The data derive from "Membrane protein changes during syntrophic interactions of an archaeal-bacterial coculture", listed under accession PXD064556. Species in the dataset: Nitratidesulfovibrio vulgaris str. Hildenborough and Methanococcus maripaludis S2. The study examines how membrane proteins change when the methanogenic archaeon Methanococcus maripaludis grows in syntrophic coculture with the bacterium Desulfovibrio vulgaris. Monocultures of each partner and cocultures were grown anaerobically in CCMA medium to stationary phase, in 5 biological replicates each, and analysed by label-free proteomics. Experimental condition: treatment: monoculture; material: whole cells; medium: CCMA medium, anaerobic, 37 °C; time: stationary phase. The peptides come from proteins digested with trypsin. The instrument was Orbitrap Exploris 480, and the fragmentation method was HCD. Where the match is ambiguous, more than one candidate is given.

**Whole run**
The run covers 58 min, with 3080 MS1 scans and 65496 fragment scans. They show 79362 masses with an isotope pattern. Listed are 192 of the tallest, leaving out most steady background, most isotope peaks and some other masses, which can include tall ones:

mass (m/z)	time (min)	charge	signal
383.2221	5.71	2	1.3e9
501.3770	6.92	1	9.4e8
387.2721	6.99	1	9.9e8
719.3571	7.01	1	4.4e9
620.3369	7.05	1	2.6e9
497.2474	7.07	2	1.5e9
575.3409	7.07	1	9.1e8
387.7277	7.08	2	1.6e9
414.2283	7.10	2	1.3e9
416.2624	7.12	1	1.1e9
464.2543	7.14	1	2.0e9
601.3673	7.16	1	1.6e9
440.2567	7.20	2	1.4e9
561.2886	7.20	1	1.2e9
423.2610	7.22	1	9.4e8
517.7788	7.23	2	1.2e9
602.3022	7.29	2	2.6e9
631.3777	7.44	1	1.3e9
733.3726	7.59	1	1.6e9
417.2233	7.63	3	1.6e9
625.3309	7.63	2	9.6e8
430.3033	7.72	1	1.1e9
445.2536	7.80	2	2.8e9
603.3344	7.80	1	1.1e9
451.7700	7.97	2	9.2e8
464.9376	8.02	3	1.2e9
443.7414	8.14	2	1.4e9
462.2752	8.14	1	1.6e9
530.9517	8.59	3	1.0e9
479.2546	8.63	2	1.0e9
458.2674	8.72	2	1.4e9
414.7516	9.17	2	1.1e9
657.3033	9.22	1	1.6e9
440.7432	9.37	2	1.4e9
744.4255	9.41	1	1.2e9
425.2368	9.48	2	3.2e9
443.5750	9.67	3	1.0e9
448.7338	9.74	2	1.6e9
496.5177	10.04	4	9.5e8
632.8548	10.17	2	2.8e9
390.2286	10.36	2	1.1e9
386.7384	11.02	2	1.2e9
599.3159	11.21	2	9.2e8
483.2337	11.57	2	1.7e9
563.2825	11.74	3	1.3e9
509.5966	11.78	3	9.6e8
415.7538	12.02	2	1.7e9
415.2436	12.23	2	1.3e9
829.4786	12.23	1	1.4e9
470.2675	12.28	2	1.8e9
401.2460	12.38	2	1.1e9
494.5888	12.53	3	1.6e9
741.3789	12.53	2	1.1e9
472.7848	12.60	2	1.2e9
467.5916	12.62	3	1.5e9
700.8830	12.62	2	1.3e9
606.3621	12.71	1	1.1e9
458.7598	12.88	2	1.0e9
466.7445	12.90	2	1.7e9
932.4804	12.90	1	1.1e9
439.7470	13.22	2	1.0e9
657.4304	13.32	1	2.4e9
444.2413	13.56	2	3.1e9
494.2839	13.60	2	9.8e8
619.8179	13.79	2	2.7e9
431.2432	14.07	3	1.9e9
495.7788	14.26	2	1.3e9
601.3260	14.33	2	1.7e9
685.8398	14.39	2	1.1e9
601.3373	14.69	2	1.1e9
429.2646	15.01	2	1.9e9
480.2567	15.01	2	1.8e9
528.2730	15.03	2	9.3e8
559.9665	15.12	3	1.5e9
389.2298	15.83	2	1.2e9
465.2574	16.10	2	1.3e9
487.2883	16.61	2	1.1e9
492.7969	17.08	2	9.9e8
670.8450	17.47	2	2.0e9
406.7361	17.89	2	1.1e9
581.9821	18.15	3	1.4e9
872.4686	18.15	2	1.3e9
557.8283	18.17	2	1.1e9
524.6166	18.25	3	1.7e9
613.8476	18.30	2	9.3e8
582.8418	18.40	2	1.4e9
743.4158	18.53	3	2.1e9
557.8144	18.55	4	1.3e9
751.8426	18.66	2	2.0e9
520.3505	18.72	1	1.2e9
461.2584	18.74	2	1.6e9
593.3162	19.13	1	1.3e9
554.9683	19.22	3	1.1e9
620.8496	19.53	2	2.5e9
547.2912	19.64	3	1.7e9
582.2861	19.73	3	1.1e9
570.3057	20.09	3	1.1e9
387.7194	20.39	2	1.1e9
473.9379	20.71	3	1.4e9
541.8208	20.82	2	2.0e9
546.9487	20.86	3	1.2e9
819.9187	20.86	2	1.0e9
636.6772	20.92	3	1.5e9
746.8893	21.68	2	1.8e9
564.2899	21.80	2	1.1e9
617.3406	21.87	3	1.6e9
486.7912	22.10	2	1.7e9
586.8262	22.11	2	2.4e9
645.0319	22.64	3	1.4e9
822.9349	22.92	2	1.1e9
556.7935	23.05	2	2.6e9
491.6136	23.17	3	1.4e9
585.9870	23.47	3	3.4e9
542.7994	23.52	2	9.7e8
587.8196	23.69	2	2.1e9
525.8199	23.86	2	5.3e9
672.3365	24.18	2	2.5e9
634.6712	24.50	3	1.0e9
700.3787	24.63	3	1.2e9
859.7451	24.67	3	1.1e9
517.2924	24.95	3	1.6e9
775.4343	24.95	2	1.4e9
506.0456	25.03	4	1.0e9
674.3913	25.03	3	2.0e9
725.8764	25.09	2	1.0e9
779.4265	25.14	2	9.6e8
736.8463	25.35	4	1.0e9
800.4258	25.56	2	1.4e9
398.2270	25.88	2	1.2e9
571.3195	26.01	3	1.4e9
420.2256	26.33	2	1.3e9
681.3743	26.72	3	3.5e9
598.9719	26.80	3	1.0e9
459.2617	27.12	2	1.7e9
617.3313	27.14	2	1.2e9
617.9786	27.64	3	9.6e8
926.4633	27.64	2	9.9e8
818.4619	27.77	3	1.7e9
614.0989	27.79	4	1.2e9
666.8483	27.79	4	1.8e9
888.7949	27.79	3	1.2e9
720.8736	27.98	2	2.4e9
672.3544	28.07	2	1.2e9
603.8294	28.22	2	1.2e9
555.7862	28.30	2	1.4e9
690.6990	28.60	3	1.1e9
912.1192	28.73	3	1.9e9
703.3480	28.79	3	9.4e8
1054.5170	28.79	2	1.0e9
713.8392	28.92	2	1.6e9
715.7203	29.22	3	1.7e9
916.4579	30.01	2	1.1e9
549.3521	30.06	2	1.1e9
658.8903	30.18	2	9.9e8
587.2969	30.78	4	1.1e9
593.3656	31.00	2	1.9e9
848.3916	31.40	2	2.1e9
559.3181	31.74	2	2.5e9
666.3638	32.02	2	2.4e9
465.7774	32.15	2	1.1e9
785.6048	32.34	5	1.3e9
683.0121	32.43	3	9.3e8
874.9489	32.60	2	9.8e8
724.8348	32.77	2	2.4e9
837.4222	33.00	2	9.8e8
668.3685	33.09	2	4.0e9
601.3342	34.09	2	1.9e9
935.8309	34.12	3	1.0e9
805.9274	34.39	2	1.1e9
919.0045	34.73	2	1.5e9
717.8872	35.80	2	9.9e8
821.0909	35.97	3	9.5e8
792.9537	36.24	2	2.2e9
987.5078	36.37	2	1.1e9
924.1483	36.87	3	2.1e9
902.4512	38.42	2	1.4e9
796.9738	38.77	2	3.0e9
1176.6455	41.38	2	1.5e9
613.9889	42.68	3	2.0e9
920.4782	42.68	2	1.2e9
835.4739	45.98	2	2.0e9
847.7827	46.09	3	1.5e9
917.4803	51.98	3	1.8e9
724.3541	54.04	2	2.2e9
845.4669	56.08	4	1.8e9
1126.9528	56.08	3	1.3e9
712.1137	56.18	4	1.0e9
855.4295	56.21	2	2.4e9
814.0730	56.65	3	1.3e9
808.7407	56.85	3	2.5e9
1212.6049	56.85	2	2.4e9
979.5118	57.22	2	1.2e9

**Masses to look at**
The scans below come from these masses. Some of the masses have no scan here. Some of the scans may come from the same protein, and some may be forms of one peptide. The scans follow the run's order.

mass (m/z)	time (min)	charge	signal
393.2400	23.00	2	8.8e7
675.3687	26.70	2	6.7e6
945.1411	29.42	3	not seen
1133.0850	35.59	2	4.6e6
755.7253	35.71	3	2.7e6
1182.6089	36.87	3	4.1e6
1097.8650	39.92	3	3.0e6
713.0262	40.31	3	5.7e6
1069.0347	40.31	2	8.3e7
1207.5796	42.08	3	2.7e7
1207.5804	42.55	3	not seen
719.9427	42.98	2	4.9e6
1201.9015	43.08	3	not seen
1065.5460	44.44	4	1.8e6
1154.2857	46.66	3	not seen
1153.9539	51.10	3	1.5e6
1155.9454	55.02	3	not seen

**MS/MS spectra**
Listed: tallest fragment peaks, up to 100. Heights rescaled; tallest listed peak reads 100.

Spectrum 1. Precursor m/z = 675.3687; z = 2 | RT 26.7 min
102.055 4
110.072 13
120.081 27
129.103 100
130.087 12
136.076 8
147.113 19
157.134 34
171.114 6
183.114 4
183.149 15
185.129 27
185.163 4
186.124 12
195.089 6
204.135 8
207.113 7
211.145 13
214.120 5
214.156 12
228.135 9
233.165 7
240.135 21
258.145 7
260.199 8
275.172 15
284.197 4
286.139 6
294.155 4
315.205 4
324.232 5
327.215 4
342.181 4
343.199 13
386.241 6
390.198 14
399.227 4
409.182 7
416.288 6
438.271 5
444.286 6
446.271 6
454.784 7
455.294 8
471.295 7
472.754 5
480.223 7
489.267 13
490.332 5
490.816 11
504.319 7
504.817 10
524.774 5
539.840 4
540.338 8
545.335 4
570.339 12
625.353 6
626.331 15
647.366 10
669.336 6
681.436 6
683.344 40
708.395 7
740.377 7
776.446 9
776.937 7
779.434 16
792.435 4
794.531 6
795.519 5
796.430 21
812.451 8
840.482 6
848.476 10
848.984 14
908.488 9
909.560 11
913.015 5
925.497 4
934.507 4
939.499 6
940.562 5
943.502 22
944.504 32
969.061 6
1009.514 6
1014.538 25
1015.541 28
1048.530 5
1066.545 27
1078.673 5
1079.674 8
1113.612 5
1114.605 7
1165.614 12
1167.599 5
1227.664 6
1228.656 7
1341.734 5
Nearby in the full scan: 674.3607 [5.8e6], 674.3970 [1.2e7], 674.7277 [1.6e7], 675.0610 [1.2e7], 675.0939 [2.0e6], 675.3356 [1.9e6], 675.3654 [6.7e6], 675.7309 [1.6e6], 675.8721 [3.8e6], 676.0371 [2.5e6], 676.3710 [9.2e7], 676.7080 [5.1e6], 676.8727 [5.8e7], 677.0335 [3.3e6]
Fragment ions:
147.113	y1
260.199	y2
416.288	y4
545.335	y5
708.395	y6
779.434	y7
908.488	y8
1009.514	y9
1066.545	y10
1165.614	y11
185.129	b2
284.197	b3
129.103	y1-H2O
130.087	y1-NH3
1048.530	y10-H2O
524.774	y10-H2O(2+)
157.134	a2
102.055	E immonium
136.076	Y immonium
Ranking: {"AIVGTEAYEGVIK": "99%"}
From: S-layer protein (slp, Q6M088)

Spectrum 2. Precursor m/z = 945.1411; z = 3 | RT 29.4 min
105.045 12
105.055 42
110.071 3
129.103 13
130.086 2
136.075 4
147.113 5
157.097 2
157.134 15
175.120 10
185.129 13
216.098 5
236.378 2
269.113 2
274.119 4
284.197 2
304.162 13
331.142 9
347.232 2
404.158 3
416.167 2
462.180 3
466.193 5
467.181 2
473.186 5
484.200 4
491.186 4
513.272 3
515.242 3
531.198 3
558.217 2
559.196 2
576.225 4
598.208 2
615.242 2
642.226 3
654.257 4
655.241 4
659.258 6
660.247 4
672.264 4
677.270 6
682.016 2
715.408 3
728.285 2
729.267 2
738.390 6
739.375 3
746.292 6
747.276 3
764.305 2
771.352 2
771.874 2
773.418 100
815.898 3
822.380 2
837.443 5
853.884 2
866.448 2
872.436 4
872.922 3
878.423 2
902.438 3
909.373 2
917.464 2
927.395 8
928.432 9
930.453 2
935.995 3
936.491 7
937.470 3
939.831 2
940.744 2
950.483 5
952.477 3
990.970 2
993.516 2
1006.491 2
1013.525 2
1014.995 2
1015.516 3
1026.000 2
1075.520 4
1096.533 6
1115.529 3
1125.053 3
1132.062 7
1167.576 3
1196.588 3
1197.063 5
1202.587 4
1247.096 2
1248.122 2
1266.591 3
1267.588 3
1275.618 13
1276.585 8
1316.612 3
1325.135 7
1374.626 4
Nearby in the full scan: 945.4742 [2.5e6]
Relative to scan 1, this peptide measures about 1483.68 Da heavier. The peaks in common include scan 1's b2, b3 and y1.
Fragment ions:
147.113	y1
347.232	y3
738.390	y7
837.443	y8
952.477	y9
1115.529	y10
1202.587	y11
1374.626	y13
815.898	y15(2+)
872.436	y16(2+)
950.483	y18(2+)
1014.995	y19(2+)
1096.533	y20(2+)
1132.062	y21(2+)
1196.588	y22(2+)
1247.096	y23(2+)
1275.618	y24(2+)
1325.135	y25(2+)
185.129	b2
284.197	b3
129.103	y1-H2O
130.086	y1-NH3
1006.491	y19-NH3(2+)
1266.591	y24-H2O(2+)
1316.612	y25-NH3(2+)
1125.053	b22-H2O(2+)
157.134	a2
136.075	Y immonium
Ranking: {"AIVGTEAYEGVIKQGDSYDVGNGYTVK": "99%"}
From: S-layer protein (slp, Q6M088)

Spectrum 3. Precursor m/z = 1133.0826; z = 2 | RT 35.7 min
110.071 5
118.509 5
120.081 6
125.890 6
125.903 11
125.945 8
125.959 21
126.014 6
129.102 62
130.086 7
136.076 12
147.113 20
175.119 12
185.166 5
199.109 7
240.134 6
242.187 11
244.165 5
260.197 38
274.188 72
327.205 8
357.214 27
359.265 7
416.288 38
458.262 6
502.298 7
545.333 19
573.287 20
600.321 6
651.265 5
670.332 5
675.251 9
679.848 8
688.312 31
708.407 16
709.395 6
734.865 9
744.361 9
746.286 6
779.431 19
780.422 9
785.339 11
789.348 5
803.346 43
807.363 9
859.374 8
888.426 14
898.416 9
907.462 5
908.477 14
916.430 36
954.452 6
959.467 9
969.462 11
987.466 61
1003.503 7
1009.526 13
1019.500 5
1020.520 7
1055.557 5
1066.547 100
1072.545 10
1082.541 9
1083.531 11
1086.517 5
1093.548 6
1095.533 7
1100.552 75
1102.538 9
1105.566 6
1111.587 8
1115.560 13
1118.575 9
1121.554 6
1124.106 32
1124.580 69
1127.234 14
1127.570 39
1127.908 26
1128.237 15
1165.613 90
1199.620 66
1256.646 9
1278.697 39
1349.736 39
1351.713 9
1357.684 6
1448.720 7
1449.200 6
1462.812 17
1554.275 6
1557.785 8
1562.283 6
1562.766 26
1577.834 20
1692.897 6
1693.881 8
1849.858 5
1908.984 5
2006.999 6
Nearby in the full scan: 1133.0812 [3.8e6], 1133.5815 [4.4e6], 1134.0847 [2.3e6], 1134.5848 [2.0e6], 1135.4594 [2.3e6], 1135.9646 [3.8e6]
Against scan 1, the neutral mass is about 915.43 Da heavier. Recurring here: that scan's y2, y4, y5, y7, y8, y9, y10 and y11. Moved by the same mass: scan 1's b2 to 1100.552 (b10 here), b3 to 1199.620 (b11 here).
Fragment ions:
147.113	y1
260.197	y2
359.265	y3
416.288	y4
545.333	y5
779.431	y7
908.477	y8
1009.526	y9
1066.547	y10
1165.613	y11
1278.697	y12
1349.736	y13
1462.812	y14
1577.834	y15
1692.897	y16
242.187	b2
357.214	b3
458.262	b4
573.287	b5
688.312	b6
803.346	b7
916.430	b8
987.466	b9
1100.552	b10
1199.620	b11
600.321	b11(2+)
1256.646	b12
1357.684	b13
1557.785	b15
1849.858	b17
1003.503	b19(2+)
129.102	y1-H2O
130.086	y1-NH3
780.422	y15-H2O(2+)
785.339	b7-H2O
898.416	b8-H2O
969.462	b9-H2O
1082.541	b10-H2O
1083.531	b10-NH3
670.332	b13-H2O(2+)
734.865	b14-H2O(2+)
959.467	a9
1124.580	precursor-NH3(2+)
136.076	Y immonium
Ranking: {"KLDTDDDLAIVGTEAYEGVIK": "99%"}
From: S-layer protein (slp, Q6M088)

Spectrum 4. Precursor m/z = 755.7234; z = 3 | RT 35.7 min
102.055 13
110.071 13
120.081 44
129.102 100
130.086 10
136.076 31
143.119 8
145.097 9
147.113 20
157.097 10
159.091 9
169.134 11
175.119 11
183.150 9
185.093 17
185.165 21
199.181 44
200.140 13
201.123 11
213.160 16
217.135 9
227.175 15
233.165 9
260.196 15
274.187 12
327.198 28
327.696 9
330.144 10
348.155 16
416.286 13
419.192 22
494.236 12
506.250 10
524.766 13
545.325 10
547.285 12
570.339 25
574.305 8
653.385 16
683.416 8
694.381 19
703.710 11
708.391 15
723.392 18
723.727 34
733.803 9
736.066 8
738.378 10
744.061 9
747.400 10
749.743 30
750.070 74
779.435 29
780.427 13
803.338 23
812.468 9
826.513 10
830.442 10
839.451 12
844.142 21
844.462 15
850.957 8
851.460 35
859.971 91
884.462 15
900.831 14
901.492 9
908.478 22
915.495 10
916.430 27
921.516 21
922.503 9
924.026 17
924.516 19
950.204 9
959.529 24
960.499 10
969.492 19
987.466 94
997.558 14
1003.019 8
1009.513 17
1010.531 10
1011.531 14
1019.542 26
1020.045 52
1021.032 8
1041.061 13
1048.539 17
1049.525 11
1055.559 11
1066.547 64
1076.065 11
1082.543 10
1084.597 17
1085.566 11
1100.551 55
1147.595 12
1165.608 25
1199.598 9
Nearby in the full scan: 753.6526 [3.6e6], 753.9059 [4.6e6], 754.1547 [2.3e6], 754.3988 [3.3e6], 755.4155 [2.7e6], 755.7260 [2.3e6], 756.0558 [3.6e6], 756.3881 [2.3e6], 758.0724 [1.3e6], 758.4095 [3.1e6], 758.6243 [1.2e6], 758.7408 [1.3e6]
The same neutral mass as scan 3, at another charge and at about the same time. Recurring here: that scan's y2, y4, y5, y7, y8, y9, y10 and y11.
Fragment ions:
147.113	y1
260.196	y2
416.286	y4
545.325	y5
708.391	y6
779.435	y7
908.478	y8
1009.513	y9
1066.547	y10
1165.608	y11
803.338	b7
916.430	b8
987.466	b9
494.236	b9(2+)
1100.551	b10
1199.598	b11
129.102	y1-H2O
130.086	y1-NH3
1048.539	y10-H2O
1049.525	y10-NH3
524.766	y10-H2O(2+)
1147.595	y11-H2O
574.305	y11-H2O(2+)
723.392	y14-NH3(2+)
780.427	y15-H2O(2+)
1082.543	b10-H2O
102.055	E immonium
136.076	Y immonium
Ranking: {"KLDTDDDLAIVGTEAYEGVIK": "99%"}
From: S-layer protein (slp, Q6M088)

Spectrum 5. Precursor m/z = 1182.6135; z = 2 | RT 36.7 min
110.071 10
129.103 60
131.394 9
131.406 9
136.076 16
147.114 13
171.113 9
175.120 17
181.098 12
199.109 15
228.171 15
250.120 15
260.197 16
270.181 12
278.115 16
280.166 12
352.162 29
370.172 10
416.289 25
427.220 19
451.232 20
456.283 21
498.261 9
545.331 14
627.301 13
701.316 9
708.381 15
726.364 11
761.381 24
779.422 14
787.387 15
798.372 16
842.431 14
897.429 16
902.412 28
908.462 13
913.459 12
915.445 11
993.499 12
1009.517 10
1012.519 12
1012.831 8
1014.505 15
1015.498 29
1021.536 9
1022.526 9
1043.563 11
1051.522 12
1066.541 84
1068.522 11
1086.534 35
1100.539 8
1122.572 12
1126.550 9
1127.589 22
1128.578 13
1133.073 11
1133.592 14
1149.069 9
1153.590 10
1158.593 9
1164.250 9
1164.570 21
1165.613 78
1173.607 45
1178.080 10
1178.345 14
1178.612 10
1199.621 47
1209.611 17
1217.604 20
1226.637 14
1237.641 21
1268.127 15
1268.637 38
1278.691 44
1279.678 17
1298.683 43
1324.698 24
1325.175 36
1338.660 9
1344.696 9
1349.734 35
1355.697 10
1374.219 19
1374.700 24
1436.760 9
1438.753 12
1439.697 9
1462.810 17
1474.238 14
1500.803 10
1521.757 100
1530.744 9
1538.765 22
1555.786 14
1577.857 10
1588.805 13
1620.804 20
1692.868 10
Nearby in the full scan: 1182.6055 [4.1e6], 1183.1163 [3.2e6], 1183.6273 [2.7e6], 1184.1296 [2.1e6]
Relative to scan 3, the neutral mass is about 99.06 Da heavier. The peaks in common include that scan's y9, y10, y11, y12, y13, y14, y15 and y16. Shifted by that mass: that scan's b3 to 456.283 (b4 here), b6 to 787.387 (b7 here), b7 to 902.412 (b8 here), b8 to 1015.498 (b9 here), b9 to 1086.534 (b10 here).
Fragment ions:
147.114	y1
260.197	y2
416.289	y4
545.331	y5
779.422	y7
908.462	y8
1009.517	y9
1066.541	y10
1165.613	y11
1278.691	y12
1349.734	y13
1462.810	y14
1577.857	y15
1692.868	y16
1133.073	y21(2+)
228.171	b2
456.283	b4
787.387	b7
902.412	b8
1015.498	b9
1086.534	b10
1199.621	b11
1298.683	b12
1355.697	b13
129.103	y1-H2O
1068.522	b10-H2O
1338.660	b13-NH3
1438.753	b14-H2O
1100.539	b21-H2O(2+)
1173.607	precursor-H2O(2+)
270.181	internal IVG
136.076	Y immonium
Ranking: {"VKLDTDDDLAIVGTEAYEGVIK": "99%"}
From: S-layer protein (slp, Q6M088)

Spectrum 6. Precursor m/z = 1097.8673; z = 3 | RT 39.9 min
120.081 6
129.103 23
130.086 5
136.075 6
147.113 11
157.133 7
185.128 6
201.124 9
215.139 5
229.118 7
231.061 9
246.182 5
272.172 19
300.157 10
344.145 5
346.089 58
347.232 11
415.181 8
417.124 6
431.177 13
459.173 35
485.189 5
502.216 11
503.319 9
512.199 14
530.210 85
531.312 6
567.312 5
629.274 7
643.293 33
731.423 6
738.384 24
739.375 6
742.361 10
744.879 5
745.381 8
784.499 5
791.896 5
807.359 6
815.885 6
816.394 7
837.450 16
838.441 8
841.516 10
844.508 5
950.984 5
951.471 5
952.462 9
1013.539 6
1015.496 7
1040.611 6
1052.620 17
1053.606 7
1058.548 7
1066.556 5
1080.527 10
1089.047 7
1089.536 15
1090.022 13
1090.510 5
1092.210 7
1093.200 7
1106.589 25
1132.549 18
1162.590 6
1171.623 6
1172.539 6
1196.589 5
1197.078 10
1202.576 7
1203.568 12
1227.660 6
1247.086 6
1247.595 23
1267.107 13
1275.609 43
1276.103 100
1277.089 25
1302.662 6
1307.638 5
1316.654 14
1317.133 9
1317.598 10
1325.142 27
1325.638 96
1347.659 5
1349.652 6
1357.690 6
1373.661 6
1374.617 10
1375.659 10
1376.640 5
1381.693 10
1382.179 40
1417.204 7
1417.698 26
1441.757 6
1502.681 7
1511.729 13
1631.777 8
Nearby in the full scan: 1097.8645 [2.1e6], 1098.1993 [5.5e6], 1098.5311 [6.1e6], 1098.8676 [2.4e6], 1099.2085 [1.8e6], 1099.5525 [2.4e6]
Relative to scan 2, this peptide measures about 458.18 Da heavier. Recurring here: scan 2's y9, y11, y13, y15(2+), y22(2+), y23(2+), y24(2+) and y25(2+). Shifted by that mass: scan 2's b2 to 643.293 (b6 here), b3 to 742.361 (b7 here).
Fragment ions:
147.113	y1
246.182	y2
347.232	y3
567.312	y5
738.384	y7
837.450	y8
952.462	y9
1202.576	y11
1317.598	y12
1374.617	y13
1502.681	y14
815.885	y15(2+)
1196.589	y22(2+)
1247.086	y23(2+)
1275.609	y24(2+)
1325.142	y25(2+)
1381.693	y26(2+)
1417.204	y27(2+)
231.061	b2
346.089	b3
459.173	b4
530.210	b5
643.293	b6
742.361	b7
129.103	y1-H2O
130.086	y1-NH3
1267.107	y24-NH3(2+)
512.199	b5-H2O
431.177	a4
502.216	a5
300.157	internal DLA
344.145	internal DDL
415.181	internal DDLA
136.075	Y immonium
816.394	y15(2+) M+1
1276.103	y24(2+) M+1
Ranking: {"DDDLAIVGTEAYEGVIKQGDSYDVGNGYTVK": "99%"}
From: S-layer protein (slp, Q6M088)

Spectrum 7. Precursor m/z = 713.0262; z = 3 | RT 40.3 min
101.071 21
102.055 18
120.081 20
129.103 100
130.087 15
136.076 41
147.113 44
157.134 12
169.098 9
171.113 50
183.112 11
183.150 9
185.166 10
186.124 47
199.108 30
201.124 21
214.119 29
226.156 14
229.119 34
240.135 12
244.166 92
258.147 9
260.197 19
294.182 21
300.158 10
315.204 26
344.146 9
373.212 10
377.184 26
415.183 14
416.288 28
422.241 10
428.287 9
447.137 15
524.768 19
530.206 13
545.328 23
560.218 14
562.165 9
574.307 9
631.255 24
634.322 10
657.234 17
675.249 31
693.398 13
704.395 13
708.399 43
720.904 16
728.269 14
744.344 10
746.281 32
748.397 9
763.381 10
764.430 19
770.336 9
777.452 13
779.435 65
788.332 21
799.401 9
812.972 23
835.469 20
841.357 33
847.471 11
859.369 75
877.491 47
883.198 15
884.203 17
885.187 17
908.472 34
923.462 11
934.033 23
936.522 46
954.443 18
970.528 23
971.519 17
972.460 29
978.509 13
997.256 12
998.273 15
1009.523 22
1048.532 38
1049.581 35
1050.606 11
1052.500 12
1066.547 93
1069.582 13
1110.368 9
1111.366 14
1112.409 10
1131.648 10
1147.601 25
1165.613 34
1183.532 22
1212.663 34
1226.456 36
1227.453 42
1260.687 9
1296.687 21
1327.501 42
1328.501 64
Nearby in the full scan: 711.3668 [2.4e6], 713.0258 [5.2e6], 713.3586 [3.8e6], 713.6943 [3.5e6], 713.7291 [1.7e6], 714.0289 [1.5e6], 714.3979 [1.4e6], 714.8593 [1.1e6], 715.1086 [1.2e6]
Compared with scan 4, this peptide measures about 128.09 Da lighter. The peaks in common include scan 4's y4, y5, y6, y7, y8, y9, y10 and y11. Moved by the same mass: scan 4's b7 to 675.249 (b6 here), b8 to 788.332 (b7 here), b9 to 859.369 (b8 here), b10 to 972.460 (b9 here).
Fragment ions:
147.113	y1
260.197	y2
416.288	y4
545.328	y5
708.399	y6
779.435	y7
908.472	y8
1009.523	y9
1066.547	y10
1165.613	y11
229.119	b2
560.218	b5
675.249	b6
788.332	b7
859.369	b8
972.460	b9
129.103	y1-H2O
130.087	y1-NH3
1048.532	y10-H2O
524.768	y10-H2O(2+)
1147.601	y11-H2O
574.307	y11-H2O(2+)
1260.687	y12-H2O
657.234	b6-H2O
841.357	b8-H2O
954.443	b9-H2O
201.124	a2
240.135	internal VGT-H2O
258.147	internal VGT
300.158	internal DLA
344.146	internal DDL
415.183	internal DDLA
447.137	internal DTDD
102.055	E immonium
136.076	Y immonium
Ranking: {"LDTDDDLAIVGTEAYEGVIK": "99%"}
From: S-layer protein (slp, Q6M088)

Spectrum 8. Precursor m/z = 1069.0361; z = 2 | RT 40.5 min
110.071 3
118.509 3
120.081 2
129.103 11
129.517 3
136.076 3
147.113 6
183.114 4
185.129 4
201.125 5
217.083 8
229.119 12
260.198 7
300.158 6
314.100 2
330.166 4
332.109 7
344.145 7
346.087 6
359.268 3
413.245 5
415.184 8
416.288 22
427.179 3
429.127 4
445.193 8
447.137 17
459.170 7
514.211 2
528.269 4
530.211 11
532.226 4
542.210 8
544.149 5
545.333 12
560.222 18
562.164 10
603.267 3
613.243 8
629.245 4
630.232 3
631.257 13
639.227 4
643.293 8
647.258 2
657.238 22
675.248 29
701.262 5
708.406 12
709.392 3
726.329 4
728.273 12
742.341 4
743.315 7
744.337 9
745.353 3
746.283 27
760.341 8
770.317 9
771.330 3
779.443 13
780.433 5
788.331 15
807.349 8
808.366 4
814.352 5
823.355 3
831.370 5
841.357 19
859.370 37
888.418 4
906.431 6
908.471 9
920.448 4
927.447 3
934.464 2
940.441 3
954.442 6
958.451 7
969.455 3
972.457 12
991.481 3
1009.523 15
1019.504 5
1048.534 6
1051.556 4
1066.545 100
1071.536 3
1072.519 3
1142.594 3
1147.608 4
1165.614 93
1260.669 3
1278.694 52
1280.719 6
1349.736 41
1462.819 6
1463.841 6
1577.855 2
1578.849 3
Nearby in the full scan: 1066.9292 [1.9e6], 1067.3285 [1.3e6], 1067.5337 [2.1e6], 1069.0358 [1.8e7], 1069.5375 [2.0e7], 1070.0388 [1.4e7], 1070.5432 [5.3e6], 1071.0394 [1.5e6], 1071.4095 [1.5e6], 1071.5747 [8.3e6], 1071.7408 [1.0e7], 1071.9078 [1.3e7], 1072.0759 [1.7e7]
Same neutral mass as scan 7, in a different charge state and at about the same time. Recurring here: that scan's y1, y2, y4, y5, y8, y9, y10 and y11.
Fragment ions:
147.113	y1
260.198	y2
359.268	y3
416.288	y4
545.333	y5
908.471	y8
1009.523	y9
1066.545	y10
1165.614	y11
1278.694	y12
1349.736	y13
1462.819	y14
1577.855	y15
229.119	b2
330.166	b3
445.193	b4
560.222	b5
675.248	b6
788.331	b7
859.370	b8
972.457	b9
1071.536	b10
129.103	y1-H2O
1048.534	y10-H2O
1147.608	y11-H2O
427.179	b4-H2O
542.210	b5-H2O
657.238	b6-H2O
770.317	b7-H2O
841.357	b8-H2O
954.442	b9-H2O
201.125	a2
532.226	a5
647.258	a6
760.341	a7
831.370	a8
185.129	internal LA
217.083	internal DT
300.158	internal DLA
314.100	internal DTD-H2O
332.109	internal DTD
344.145	internal DDL
346.087	internal DDD
415.184	internal DDLA
447.137	internal DTDD
459.170	internal DDDL
136.076	Y immonium
1578.849	y15 M+1
Ranking: {"LDTDDDLAIVGTEAYEGVIK": "99%"}
From: S-layer protein (slp, Q6M088)

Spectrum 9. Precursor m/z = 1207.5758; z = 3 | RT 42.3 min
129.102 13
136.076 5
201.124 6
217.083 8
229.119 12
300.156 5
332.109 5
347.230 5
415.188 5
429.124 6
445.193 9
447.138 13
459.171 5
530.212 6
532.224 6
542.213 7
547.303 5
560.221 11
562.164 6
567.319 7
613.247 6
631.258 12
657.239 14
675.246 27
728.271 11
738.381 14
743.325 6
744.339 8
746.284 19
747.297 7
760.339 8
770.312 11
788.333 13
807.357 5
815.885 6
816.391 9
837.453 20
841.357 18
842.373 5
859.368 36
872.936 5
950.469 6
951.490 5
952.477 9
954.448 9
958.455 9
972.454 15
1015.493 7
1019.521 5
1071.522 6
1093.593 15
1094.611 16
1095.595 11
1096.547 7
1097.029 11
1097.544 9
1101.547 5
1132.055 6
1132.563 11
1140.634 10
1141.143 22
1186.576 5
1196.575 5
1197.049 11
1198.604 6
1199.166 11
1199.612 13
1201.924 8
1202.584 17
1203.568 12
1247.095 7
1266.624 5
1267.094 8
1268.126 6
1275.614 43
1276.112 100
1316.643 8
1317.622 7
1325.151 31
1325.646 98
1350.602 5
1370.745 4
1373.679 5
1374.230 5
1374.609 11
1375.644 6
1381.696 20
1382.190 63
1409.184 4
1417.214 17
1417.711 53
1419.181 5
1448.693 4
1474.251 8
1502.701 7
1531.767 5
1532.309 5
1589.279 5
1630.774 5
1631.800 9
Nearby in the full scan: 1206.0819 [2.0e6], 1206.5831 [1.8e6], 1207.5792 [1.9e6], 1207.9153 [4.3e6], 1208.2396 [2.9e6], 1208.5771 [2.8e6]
Against scan 6, the neutral mass is about 329.13 Da heavier. Recurring here: scan 6's y14, y15(2+), y22(2+), y23(2+), y24(2+), y25(2+), y26(2+) and y27(2+).
Fragment ions:
347.230	y3
567.319	y5
738.381	y7
837.453	y8
952.477	y9
1202.584	y11
1374.609	y13
1502.701	y14
1630.774	y15
815.885	y15(2+)
950.469	y18(2+)
1096.547	y20(2+)
1132.055	y21(2+)
1196.575	y22(2+)
1247.095	y23(2+)
1275.614	y24(2+)
1325.151	y25(2+)
1381.696	y26(2+)
1417.214	y27(2+)
229.119	b2
445.193	b4
560.221	b5
675.246	b6
788.333	b7
859.368	b8
972.454	b9
1071.522	b10
129.102	y1-H2O
1097.544	y10-H2O
743.325	y14-NH3(2+)
1267.094	y24-NH3(2+)
1316.643	y25-NH3(2+)
542.213	b5-H2O
657.239	b6-H2O
770.312	b7-H2O
841.357	b8-H2O
954.448	b9-H2O
201.124	a2
532.224	a5
760.339	a7
1201.924	precursor-NH3(3+)
300.156	internal DLA
332.109	internal DTD
447.138	internal DTDD
459.171	internal DDDL
136.076	Y immonium
816.391	y15(2+) M+1
1132.563	y21(2+) M+1
1276.112	y24(2+) M+1
1382.190	y26(2+) M+1
1417.711	y27(2+) M+1
Ranking: {"LDTDDDLAIVGTEAYEGVIKQGDSYDVGNGYTVK": "99%"}
From: S-layer protein (slp, Q6M088)

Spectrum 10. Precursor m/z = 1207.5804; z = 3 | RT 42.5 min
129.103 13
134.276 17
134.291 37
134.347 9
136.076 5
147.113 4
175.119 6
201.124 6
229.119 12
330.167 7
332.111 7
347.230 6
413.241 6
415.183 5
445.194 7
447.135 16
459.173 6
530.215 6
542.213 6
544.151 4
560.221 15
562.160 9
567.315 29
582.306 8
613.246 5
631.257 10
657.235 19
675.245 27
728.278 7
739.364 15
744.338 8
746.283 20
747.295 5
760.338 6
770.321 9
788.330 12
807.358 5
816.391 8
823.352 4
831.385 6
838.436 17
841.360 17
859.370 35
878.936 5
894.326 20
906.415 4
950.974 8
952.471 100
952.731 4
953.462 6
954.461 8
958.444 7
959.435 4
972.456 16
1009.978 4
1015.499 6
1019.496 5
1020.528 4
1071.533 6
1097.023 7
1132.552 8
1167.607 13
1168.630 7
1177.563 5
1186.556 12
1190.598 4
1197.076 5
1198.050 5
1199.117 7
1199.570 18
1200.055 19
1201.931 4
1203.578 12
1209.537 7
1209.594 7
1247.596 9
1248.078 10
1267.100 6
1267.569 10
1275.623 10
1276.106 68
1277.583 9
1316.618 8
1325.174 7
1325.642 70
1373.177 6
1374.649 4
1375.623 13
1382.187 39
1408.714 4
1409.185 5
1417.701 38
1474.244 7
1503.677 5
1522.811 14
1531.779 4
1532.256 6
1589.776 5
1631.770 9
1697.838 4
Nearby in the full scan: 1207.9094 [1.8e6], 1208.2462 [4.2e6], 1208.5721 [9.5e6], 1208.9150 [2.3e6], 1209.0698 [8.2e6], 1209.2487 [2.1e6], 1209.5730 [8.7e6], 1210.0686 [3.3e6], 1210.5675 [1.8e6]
The same precursor as scan 9 and at about the same time. The peaks in common include that scan's b6, b7, b8, b9, b10, y3, y5 and y9.
Fragment ions:
147.113	y1
347.230	y3
567.315	y5
952.471	y9
229.119	b2
330.167	b3
445.194	b4
560.221	b5
675.245	b6
788.330	b7
859.370	b8
972.456	b9
1071.533	b10
129.103	y1-H2O
1267.100	y24-NH3(2+)
1316.618	y25-NH3(2+)
1373.177	y26-NH3(2+)
542.213	b5-H2O
657.235	b6-H2O
770.321	b7-H2O
841.360	b8-H2O
201.124	a2
760.338	a7
332.111	internal DTD
413.241	internal DLAI
415.183	internal DDLA
447.135	internal DTDD
459.173	internal DDDL
136.076	Y immonium
Ranking: {"LDTDDDLAIVGTEAYEGVIKQGDSYDVGNGYTVK": "90%"}
From: S-layer protein (slp, Q6M088)

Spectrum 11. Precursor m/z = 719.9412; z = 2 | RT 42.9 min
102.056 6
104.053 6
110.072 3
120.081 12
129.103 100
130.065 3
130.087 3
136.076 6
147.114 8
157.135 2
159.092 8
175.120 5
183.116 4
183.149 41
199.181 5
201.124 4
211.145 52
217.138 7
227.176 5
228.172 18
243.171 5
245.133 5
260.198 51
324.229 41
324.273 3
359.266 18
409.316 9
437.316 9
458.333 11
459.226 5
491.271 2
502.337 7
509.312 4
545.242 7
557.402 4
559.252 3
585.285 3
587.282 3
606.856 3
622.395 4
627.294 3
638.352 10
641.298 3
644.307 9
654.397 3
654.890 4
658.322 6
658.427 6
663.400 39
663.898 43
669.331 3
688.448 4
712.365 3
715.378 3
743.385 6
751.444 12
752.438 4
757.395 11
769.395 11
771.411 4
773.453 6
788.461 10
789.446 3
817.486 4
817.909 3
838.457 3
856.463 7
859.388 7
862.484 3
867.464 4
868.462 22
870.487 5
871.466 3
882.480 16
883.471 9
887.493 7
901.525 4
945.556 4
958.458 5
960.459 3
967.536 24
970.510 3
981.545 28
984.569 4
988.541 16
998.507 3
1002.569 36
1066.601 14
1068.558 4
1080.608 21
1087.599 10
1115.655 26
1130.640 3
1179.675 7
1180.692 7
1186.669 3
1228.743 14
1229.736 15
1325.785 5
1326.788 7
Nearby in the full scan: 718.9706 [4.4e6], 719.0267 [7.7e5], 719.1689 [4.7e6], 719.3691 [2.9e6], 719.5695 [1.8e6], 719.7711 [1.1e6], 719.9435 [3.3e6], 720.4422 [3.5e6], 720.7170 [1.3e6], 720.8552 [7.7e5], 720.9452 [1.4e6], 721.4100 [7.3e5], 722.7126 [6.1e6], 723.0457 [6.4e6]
Fragment ions:
260.198	y2
359.266	y3
458.333	y4
557.402	y5
688.448	y6
817.486	y7
945.556	y8
1002.569	y9
1115.655	y10
1228.743	y11
1325.785	y12
663.400	y12(2+)
211.145	b2
324.229	b3
437.316	b4
622.395	b6
751.444	b7
882.480	b8
981.545	b9
1080.608	b10
1179.675	b11
654.397	b12(2+)
243.171	y2-NH3
984.569	y9-H2O
654.890	y12-NH3(2+)
183.149	a2
409.316	a4
199.181	internal LL-CO
227.176	internal LL
228.172	internal VK
459.226	internal EMVV
509.312	internal PLLGQ
638.352	internal PLLGQE
102.056	E immonium
104.053	M immonium
663.898	y12(2+) M+1
1326.788	y12 M+1
Ranking: {"IPLLGQEMVVVKL": "99%"}
From: S-layer protein (slp, Q6M088)

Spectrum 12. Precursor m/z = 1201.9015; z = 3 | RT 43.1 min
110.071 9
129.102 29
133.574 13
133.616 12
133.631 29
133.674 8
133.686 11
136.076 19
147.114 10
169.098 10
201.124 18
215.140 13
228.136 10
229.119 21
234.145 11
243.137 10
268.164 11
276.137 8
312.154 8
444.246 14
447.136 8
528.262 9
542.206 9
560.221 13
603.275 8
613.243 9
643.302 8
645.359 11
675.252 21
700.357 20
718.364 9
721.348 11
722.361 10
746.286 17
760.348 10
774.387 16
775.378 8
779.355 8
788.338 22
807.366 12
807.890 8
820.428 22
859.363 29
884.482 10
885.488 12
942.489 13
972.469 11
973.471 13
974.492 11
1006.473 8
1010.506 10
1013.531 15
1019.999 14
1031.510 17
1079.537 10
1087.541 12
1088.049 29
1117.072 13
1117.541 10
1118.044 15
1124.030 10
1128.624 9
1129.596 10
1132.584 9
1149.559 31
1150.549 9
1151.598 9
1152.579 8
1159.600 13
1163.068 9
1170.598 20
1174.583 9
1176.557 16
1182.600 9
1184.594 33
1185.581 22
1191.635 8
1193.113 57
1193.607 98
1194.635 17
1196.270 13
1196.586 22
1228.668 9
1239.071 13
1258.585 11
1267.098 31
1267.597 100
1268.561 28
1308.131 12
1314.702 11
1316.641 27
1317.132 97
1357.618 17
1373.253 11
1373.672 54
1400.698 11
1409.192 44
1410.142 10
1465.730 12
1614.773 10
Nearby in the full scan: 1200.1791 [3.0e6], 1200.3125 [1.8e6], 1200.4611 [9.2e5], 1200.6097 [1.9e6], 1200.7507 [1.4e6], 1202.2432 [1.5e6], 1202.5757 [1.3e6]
Fragment ions:
147.114	y1
721.348	y7
820.428	y8
1357.618	y13
807.366	y15(2+)
1006.473	y19(2+)
1267.098	y24(2+)
1316.641	y25(2+)
229.119	b2
560.221	b5
675.252	b6
788.338	b7
859.363	b8
972.469	b9
1152.579	b22(2+)
129.102	y1-H2O
1258.585	y24-NH3(2+)
1308.131	y25-NH3(2+)
312.154	b3-H2O
542.206	b5-H2O
201.124	a2
136.076	Y immonium
973.471	b9 M+1
Ranking: {"LDTDDDLAIVGTEAYEGVIKQGDSYDVGN(-nh3)GYTVK": "35%", "anything else": "65%"}
From: S-layer protein (slp, Q6M088), if the peptide is right

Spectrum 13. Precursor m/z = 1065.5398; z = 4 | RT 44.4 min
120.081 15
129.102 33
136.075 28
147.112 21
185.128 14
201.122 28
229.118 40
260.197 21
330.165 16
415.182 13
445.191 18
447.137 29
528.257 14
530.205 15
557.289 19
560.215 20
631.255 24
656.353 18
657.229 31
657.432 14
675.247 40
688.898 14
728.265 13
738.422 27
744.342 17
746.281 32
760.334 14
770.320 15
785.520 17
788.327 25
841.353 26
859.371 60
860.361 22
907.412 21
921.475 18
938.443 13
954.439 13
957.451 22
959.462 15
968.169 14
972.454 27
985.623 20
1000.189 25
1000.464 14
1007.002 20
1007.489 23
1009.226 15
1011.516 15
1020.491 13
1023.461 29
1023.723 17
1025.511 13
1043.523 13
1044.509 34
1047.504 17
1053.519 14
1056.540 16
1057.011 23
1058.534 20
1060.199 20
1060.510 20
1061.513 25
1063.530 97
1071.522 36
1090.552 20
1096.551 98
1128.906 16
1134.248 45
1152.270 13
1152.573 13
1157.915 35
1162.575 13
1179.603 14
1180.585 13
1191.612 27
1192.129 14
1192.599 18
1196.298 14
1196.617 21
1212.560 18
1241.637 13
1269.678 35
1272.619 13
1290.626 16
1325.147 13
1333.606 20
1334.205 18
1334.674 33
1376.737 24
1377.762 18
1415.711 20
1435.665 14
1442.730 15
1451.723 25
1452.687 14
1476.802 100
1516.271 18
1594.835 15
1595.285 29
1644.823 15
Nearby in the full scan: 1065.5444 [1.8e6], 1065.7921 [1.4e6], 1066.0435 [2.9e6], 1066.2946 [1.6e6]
Relative to scan 10, this peptide measures about 638.41 Da heavier. The peaks in common include scan 10's b4, b5, b6, b7, b8, b9, b10 and y1. Moved by the same mass: scan 10's y3 to 985.623 (y9 here).
Fragment ions:
147.112	y1
260.197	y2
657.432	y6
785.520	y7
985.623	y9
688.898	y13(2+)
738.422	y14(2+)
1007.002	y19(2+)
1269.678	y24(2+)
1334.205	y25(2+)
1415.711	y26(2+)
1594.835	y30(2+)
1063.530	y30(3+)
1096.551	y31(3+)
1134.248	y32(3+)
1157.915	y33(3+)
229.118	b2
330.165	b3
445.191	b4
560.215	b5
675.247	b6
788.327	b7
859.371	b8
972.454	b9
1071.522	b10
1152.573	b22(2+)
129.102	y1-H2O
1442.730	y27-NH3(2+)
657.229	b6-H2O
770.320	b7-H2O
841.353	b8-H2O
954.439	b9-H2O
1053.519	b10-H2O
201.122	a2
760.334	a7
1043.523	a10
185.128	internal LA
415.182	internal DDLA
447.137	internal DTDD
136.075	Y immonium
Ranking: {"LDTDDDLAIVGTEAYEGVIKQGDSYDVGNGYTVKIANVLK": "99%"}
From: S-layer protein (slp, Q6M088)

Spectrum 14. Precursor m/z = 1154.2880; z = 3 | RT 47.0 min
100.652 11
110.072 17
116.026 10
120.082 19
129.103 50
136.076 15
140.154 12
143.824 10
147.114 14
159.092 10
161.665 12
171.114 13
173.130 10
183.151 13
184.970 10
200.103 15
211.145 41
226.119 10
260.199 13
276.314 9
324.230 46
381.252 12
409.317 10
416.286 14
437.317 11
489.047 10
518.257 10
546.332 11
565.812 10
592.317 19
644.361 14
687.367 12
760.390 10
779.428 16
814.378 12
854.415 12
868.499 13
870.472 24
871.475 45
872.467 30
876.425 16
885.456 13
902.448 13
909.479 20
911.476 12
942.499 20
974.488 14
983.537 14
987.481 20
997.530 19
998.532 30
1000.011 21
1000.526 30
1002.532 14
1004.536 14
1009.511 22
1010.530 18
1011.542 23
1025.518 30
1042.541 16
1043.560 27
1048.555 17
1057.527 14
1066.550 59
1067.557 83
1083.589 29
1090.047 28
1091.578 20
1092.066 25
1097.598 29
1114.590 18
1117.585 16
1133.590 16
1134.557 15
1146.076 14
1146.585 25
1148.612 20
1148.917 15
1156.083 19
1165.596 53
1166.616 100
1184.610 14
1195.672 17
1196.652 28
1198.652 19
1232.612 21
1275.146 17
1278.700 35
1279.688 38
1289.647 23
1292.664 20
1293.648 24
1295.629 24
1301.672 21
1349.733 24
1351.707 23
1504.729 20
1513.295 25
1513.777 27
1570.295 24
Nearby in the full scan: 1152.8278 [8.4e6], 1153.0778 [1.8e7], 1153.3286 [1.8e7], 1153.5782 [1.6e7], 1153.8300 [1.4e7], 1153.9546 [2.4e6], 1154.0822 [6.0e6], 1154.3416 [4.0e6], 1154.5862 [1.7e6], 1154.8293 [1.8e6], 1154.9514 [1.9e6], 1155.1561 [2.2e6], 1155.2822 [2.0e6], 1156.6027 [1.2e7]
Relative to scan 5, this peptide measures about 1096.63 Da heavier. The peaks in common include scan 5's y2, y4, y7, y9, y10, y11, y12 and y13.
Fragment ions:
147.114	y1
260.199	y2
416.286	y4
779.428	y7
1009.511	y9
1066.550	y10
1165.596	y11
1278.700	y12
1349.733	y13
211.145	b2
324.230	b3
437.317	b4
998.532	b9
1097.598	b10
1196.652	b11
942.499	b17(2+)
1000.011	b18(2+)
1092.066	b20(2+)
1148.612	b21(2+)
129.103	y1-H2O
1048.555	y10-H2O
183.151	a2
409.317	a4
381.252	internal PLLG
136.076	Y immonium
Ranking: {"IPLLGQ(deam)EM(ox)VVVKLDTDDDLAIVGTEAYEGVIK": "80%", "IPLLGQEM(ox)VVVKLDTDDDLAIVGTEAYEGVIK as its M+1 isotope": "5%", "anything else": "15%"}
The 1 Da shift has two readings: isotope or deamidation.
From: S-layer protein (slp, Q6M088)

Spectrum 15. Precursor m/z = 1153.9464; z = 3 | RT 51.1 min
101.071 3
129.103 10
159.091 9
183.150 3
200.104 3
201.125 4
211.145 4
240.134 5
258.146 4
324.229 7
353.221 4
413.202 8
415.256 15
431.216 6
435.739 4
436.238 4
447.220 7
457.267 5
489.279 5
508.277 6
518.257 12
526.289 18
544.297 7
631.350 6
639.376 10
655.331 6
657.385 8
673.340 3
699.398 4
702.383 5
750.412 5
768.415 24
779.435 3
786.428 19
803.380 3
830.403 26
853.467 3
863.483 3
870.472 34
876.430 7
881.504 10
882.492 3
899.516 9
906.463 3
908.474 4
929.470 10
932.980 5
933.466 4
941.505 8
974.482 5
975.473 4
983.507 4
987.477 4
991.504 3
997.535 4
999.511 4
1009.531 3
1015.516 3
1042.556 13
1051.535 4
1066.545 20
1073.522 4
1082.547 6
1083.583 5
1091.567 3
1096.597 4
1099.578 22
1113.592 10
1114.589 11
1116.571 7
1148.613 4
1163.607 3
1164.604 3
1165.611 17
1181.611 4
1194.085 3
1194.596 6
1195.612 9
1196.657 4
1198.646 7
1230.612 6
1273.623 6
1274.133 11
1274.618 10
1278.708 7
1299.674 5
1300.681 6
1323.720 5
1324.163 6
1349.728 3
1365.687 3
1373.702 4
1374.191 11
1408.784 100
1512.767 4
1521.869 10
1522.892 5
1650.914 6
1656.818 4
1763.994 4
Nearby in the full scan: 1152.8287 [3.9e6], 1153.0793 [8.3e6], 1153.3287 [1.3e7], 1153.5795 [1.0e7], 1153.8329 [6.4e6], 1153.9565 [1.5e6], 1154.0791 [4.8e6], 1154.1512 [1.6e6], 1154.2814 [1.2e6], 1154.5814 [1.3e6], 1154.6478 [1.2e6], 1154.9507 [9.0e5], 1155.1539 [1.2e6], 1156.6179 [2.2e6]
Compared with scan 5, this peptide measures about 1095.60 Da heavier. Shared peaks include scan 5's y7, y8, y9, y10, y11, y12 and y13.
Fragment ions:
779.435	y7
908.474	y8
1009.531	y9
1066.545	y10
1165.611	y11
1278.708	y12
1349.728	y13
211.145	b2
324.229	b3
997.535	b9
1096.597	b10
999.511	b18(2+)
1091.567	b20(2+)
129.103	y1-H2O
991.504	y9-H2O
932.980	b17-H2O(2+)
933.466	b17-NH3(2+)
1082.547	b20-H2O(2+)
183.150	a2
101.071	Q immonium
Ranking: {"IPLLGQEM(ox)VVVKLDTDDDLAIVGTEAYEGVIK": "90%"}
From: S-layer protein (slp, Q6M088)
Looks chimeric with: SIETILEIPIVGIVPEDTNVR, 2+, precursor 1154.15. Ions: b2 201.125, b4 431.216, y4 489.279, b5 544.297, b6 657.385, b7 786.428, y7 830.403, b8 899.516, y8 929.470, y9 1042.556, y10 1099.578, y11 1198.646, y13 1408.784, y14 1521.869, y15 1650.914, y16 1763.994

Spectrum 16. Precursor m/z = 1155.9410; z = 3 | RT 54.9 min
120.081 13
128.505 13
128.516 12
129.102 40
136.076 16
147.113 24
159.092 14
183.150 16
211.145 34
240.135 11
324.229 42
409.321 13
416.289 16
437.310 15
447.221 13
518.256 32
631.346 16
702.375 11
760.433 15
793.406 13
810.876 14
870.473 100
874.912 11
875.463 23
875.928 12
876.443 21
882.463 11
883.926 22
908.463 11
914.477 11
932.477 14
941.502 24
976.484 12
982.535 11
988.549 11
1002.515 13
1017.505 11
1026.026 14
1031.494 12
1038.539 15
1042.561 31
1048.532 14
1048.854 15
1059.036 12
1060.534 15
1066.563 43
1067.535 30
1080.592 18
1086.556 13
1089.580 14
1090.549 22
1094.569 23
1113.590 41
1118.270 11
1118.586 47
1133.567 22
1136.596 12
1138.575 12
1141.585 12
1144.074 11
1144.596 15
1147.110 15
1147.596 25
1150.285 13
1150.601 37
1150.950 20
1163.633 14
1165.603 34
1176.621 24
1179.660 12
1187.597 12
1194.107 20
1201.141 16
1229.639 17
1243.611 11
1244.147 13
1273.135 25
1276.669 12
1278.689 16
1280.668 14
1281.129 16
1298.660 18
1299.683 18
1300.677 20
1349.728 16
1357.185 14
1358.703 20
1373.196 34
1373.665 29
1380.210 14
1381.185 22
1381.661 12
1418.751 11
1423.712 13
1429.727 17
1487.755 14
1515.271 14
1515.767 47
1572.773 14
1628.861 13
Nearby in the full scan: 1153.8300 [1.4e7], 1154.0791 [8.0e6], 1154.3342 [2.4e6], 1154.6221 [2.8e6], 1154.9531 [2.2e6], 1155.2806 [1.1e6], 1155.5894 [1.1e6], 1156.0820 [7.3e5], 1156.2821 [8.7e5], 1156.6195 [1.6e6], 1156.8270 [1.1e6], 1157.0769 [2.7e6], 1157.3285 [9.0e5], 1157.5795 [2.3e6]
Fragment ions:
147.113	y1
416.289	y4
908.463	y8
1165.603	y11
1278.689	y12
1349.728	y13
1144.074	y21(2+)
1515.271	y28(2+)
211.145	b2
324.229	b3
437.310	b4
882.463	b8
1080.592	b10
1179.660	b11
1002.515	b18(2+)
1059.036	b19(2+)
1094.569	b20(2+)
129.102	y1-H2O
1048.532	y10-H2O
1147.596	y11-H2O
631.346	y12-NH3(2+)
183.150	a2
1150.285	precursor-NH3(3+)
136.076	Y immonium
1515.767	y28(2+) M+1
Ranking: {"IPLLGQEMVVVKLDTDDDLAIVGTEAYEGVIK with a sodium ion in place of a proton (+21.982 Da); the site is not settled": "40%", "anything else": "60%"}
From: S-layer protein (slp, Q6M088), if the peptide is right

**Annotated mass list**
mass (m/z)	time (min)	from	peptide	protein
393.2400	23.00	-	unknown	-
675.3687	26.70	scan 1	AIVGTEAYEGVIK	slp
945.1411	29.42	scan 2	AIVGTEAYEGVIKQGDSYDVGNGYTVK	slp
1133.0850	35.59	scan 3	KLDTDDDLAIVGTEAYEGVIK	slp
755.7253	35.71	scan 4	KLDTDDDLAIVGTEAYEGVIK	slp
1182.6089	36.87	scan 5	VKLDTDDDLAIVGTEAYEGVIK	slp
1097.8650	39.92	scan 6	DDDLAIVGTEAYEGVIKQGDSYDVGNGYTVK	slp
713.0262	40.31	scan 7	LDTDDDLAIVGTEAYEGVIK	slp
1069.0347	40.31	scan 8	LDTDDDLAIVGTEAYEGVIK	slp
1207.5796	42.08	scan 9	LDTDDDLAIVGTEAYEGVIKQGDSYDVGNGYTVK	slp
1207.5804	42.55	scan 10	LDTDDDLAIVGTEAYEGVIKQGDSYDVGNGYTVK	slp
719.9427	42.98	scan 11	IPLLGQEMVVVKL	slp
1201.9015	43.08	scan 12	LDTDDDLAIVGTEAYEGVIKQGDSYDVGN(-nh3)GYTVK (only a guess)	slp, if the peptide is right
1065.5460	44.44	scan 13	LDTDDDLAIVGTEAYEGVIKQGDSYDVGNGYTVKIANVLK	slp
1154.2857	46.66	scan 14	IPLLGQ(deam)EM(ox)VVVKLDTDDDLAIVGTEAYEGVIK (uncertain)	slp
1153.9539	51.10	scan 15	IPLLGQEM(ox)VVVKLDTDDDLAIVGTEAYEGVIK	slp
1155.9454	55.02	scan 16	IPLLGQEMVVVKLDTDDDLAIVGTEAYEGVIK with a sodium ion in place of a proton (+21.982 Da) (unlocalised) (only a guess)	slp, if the peptide is right

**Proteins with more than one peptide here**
- Scans 1, 2, 3, 4, 5, 6, 7, 8, 9, 10, 11, 13, 14 and 15: 10 peptides of S-layer protein (slp, Q6M088). These scans cover residues 251-302 of its 575 residues. Scans 12 and 16 may belong here too.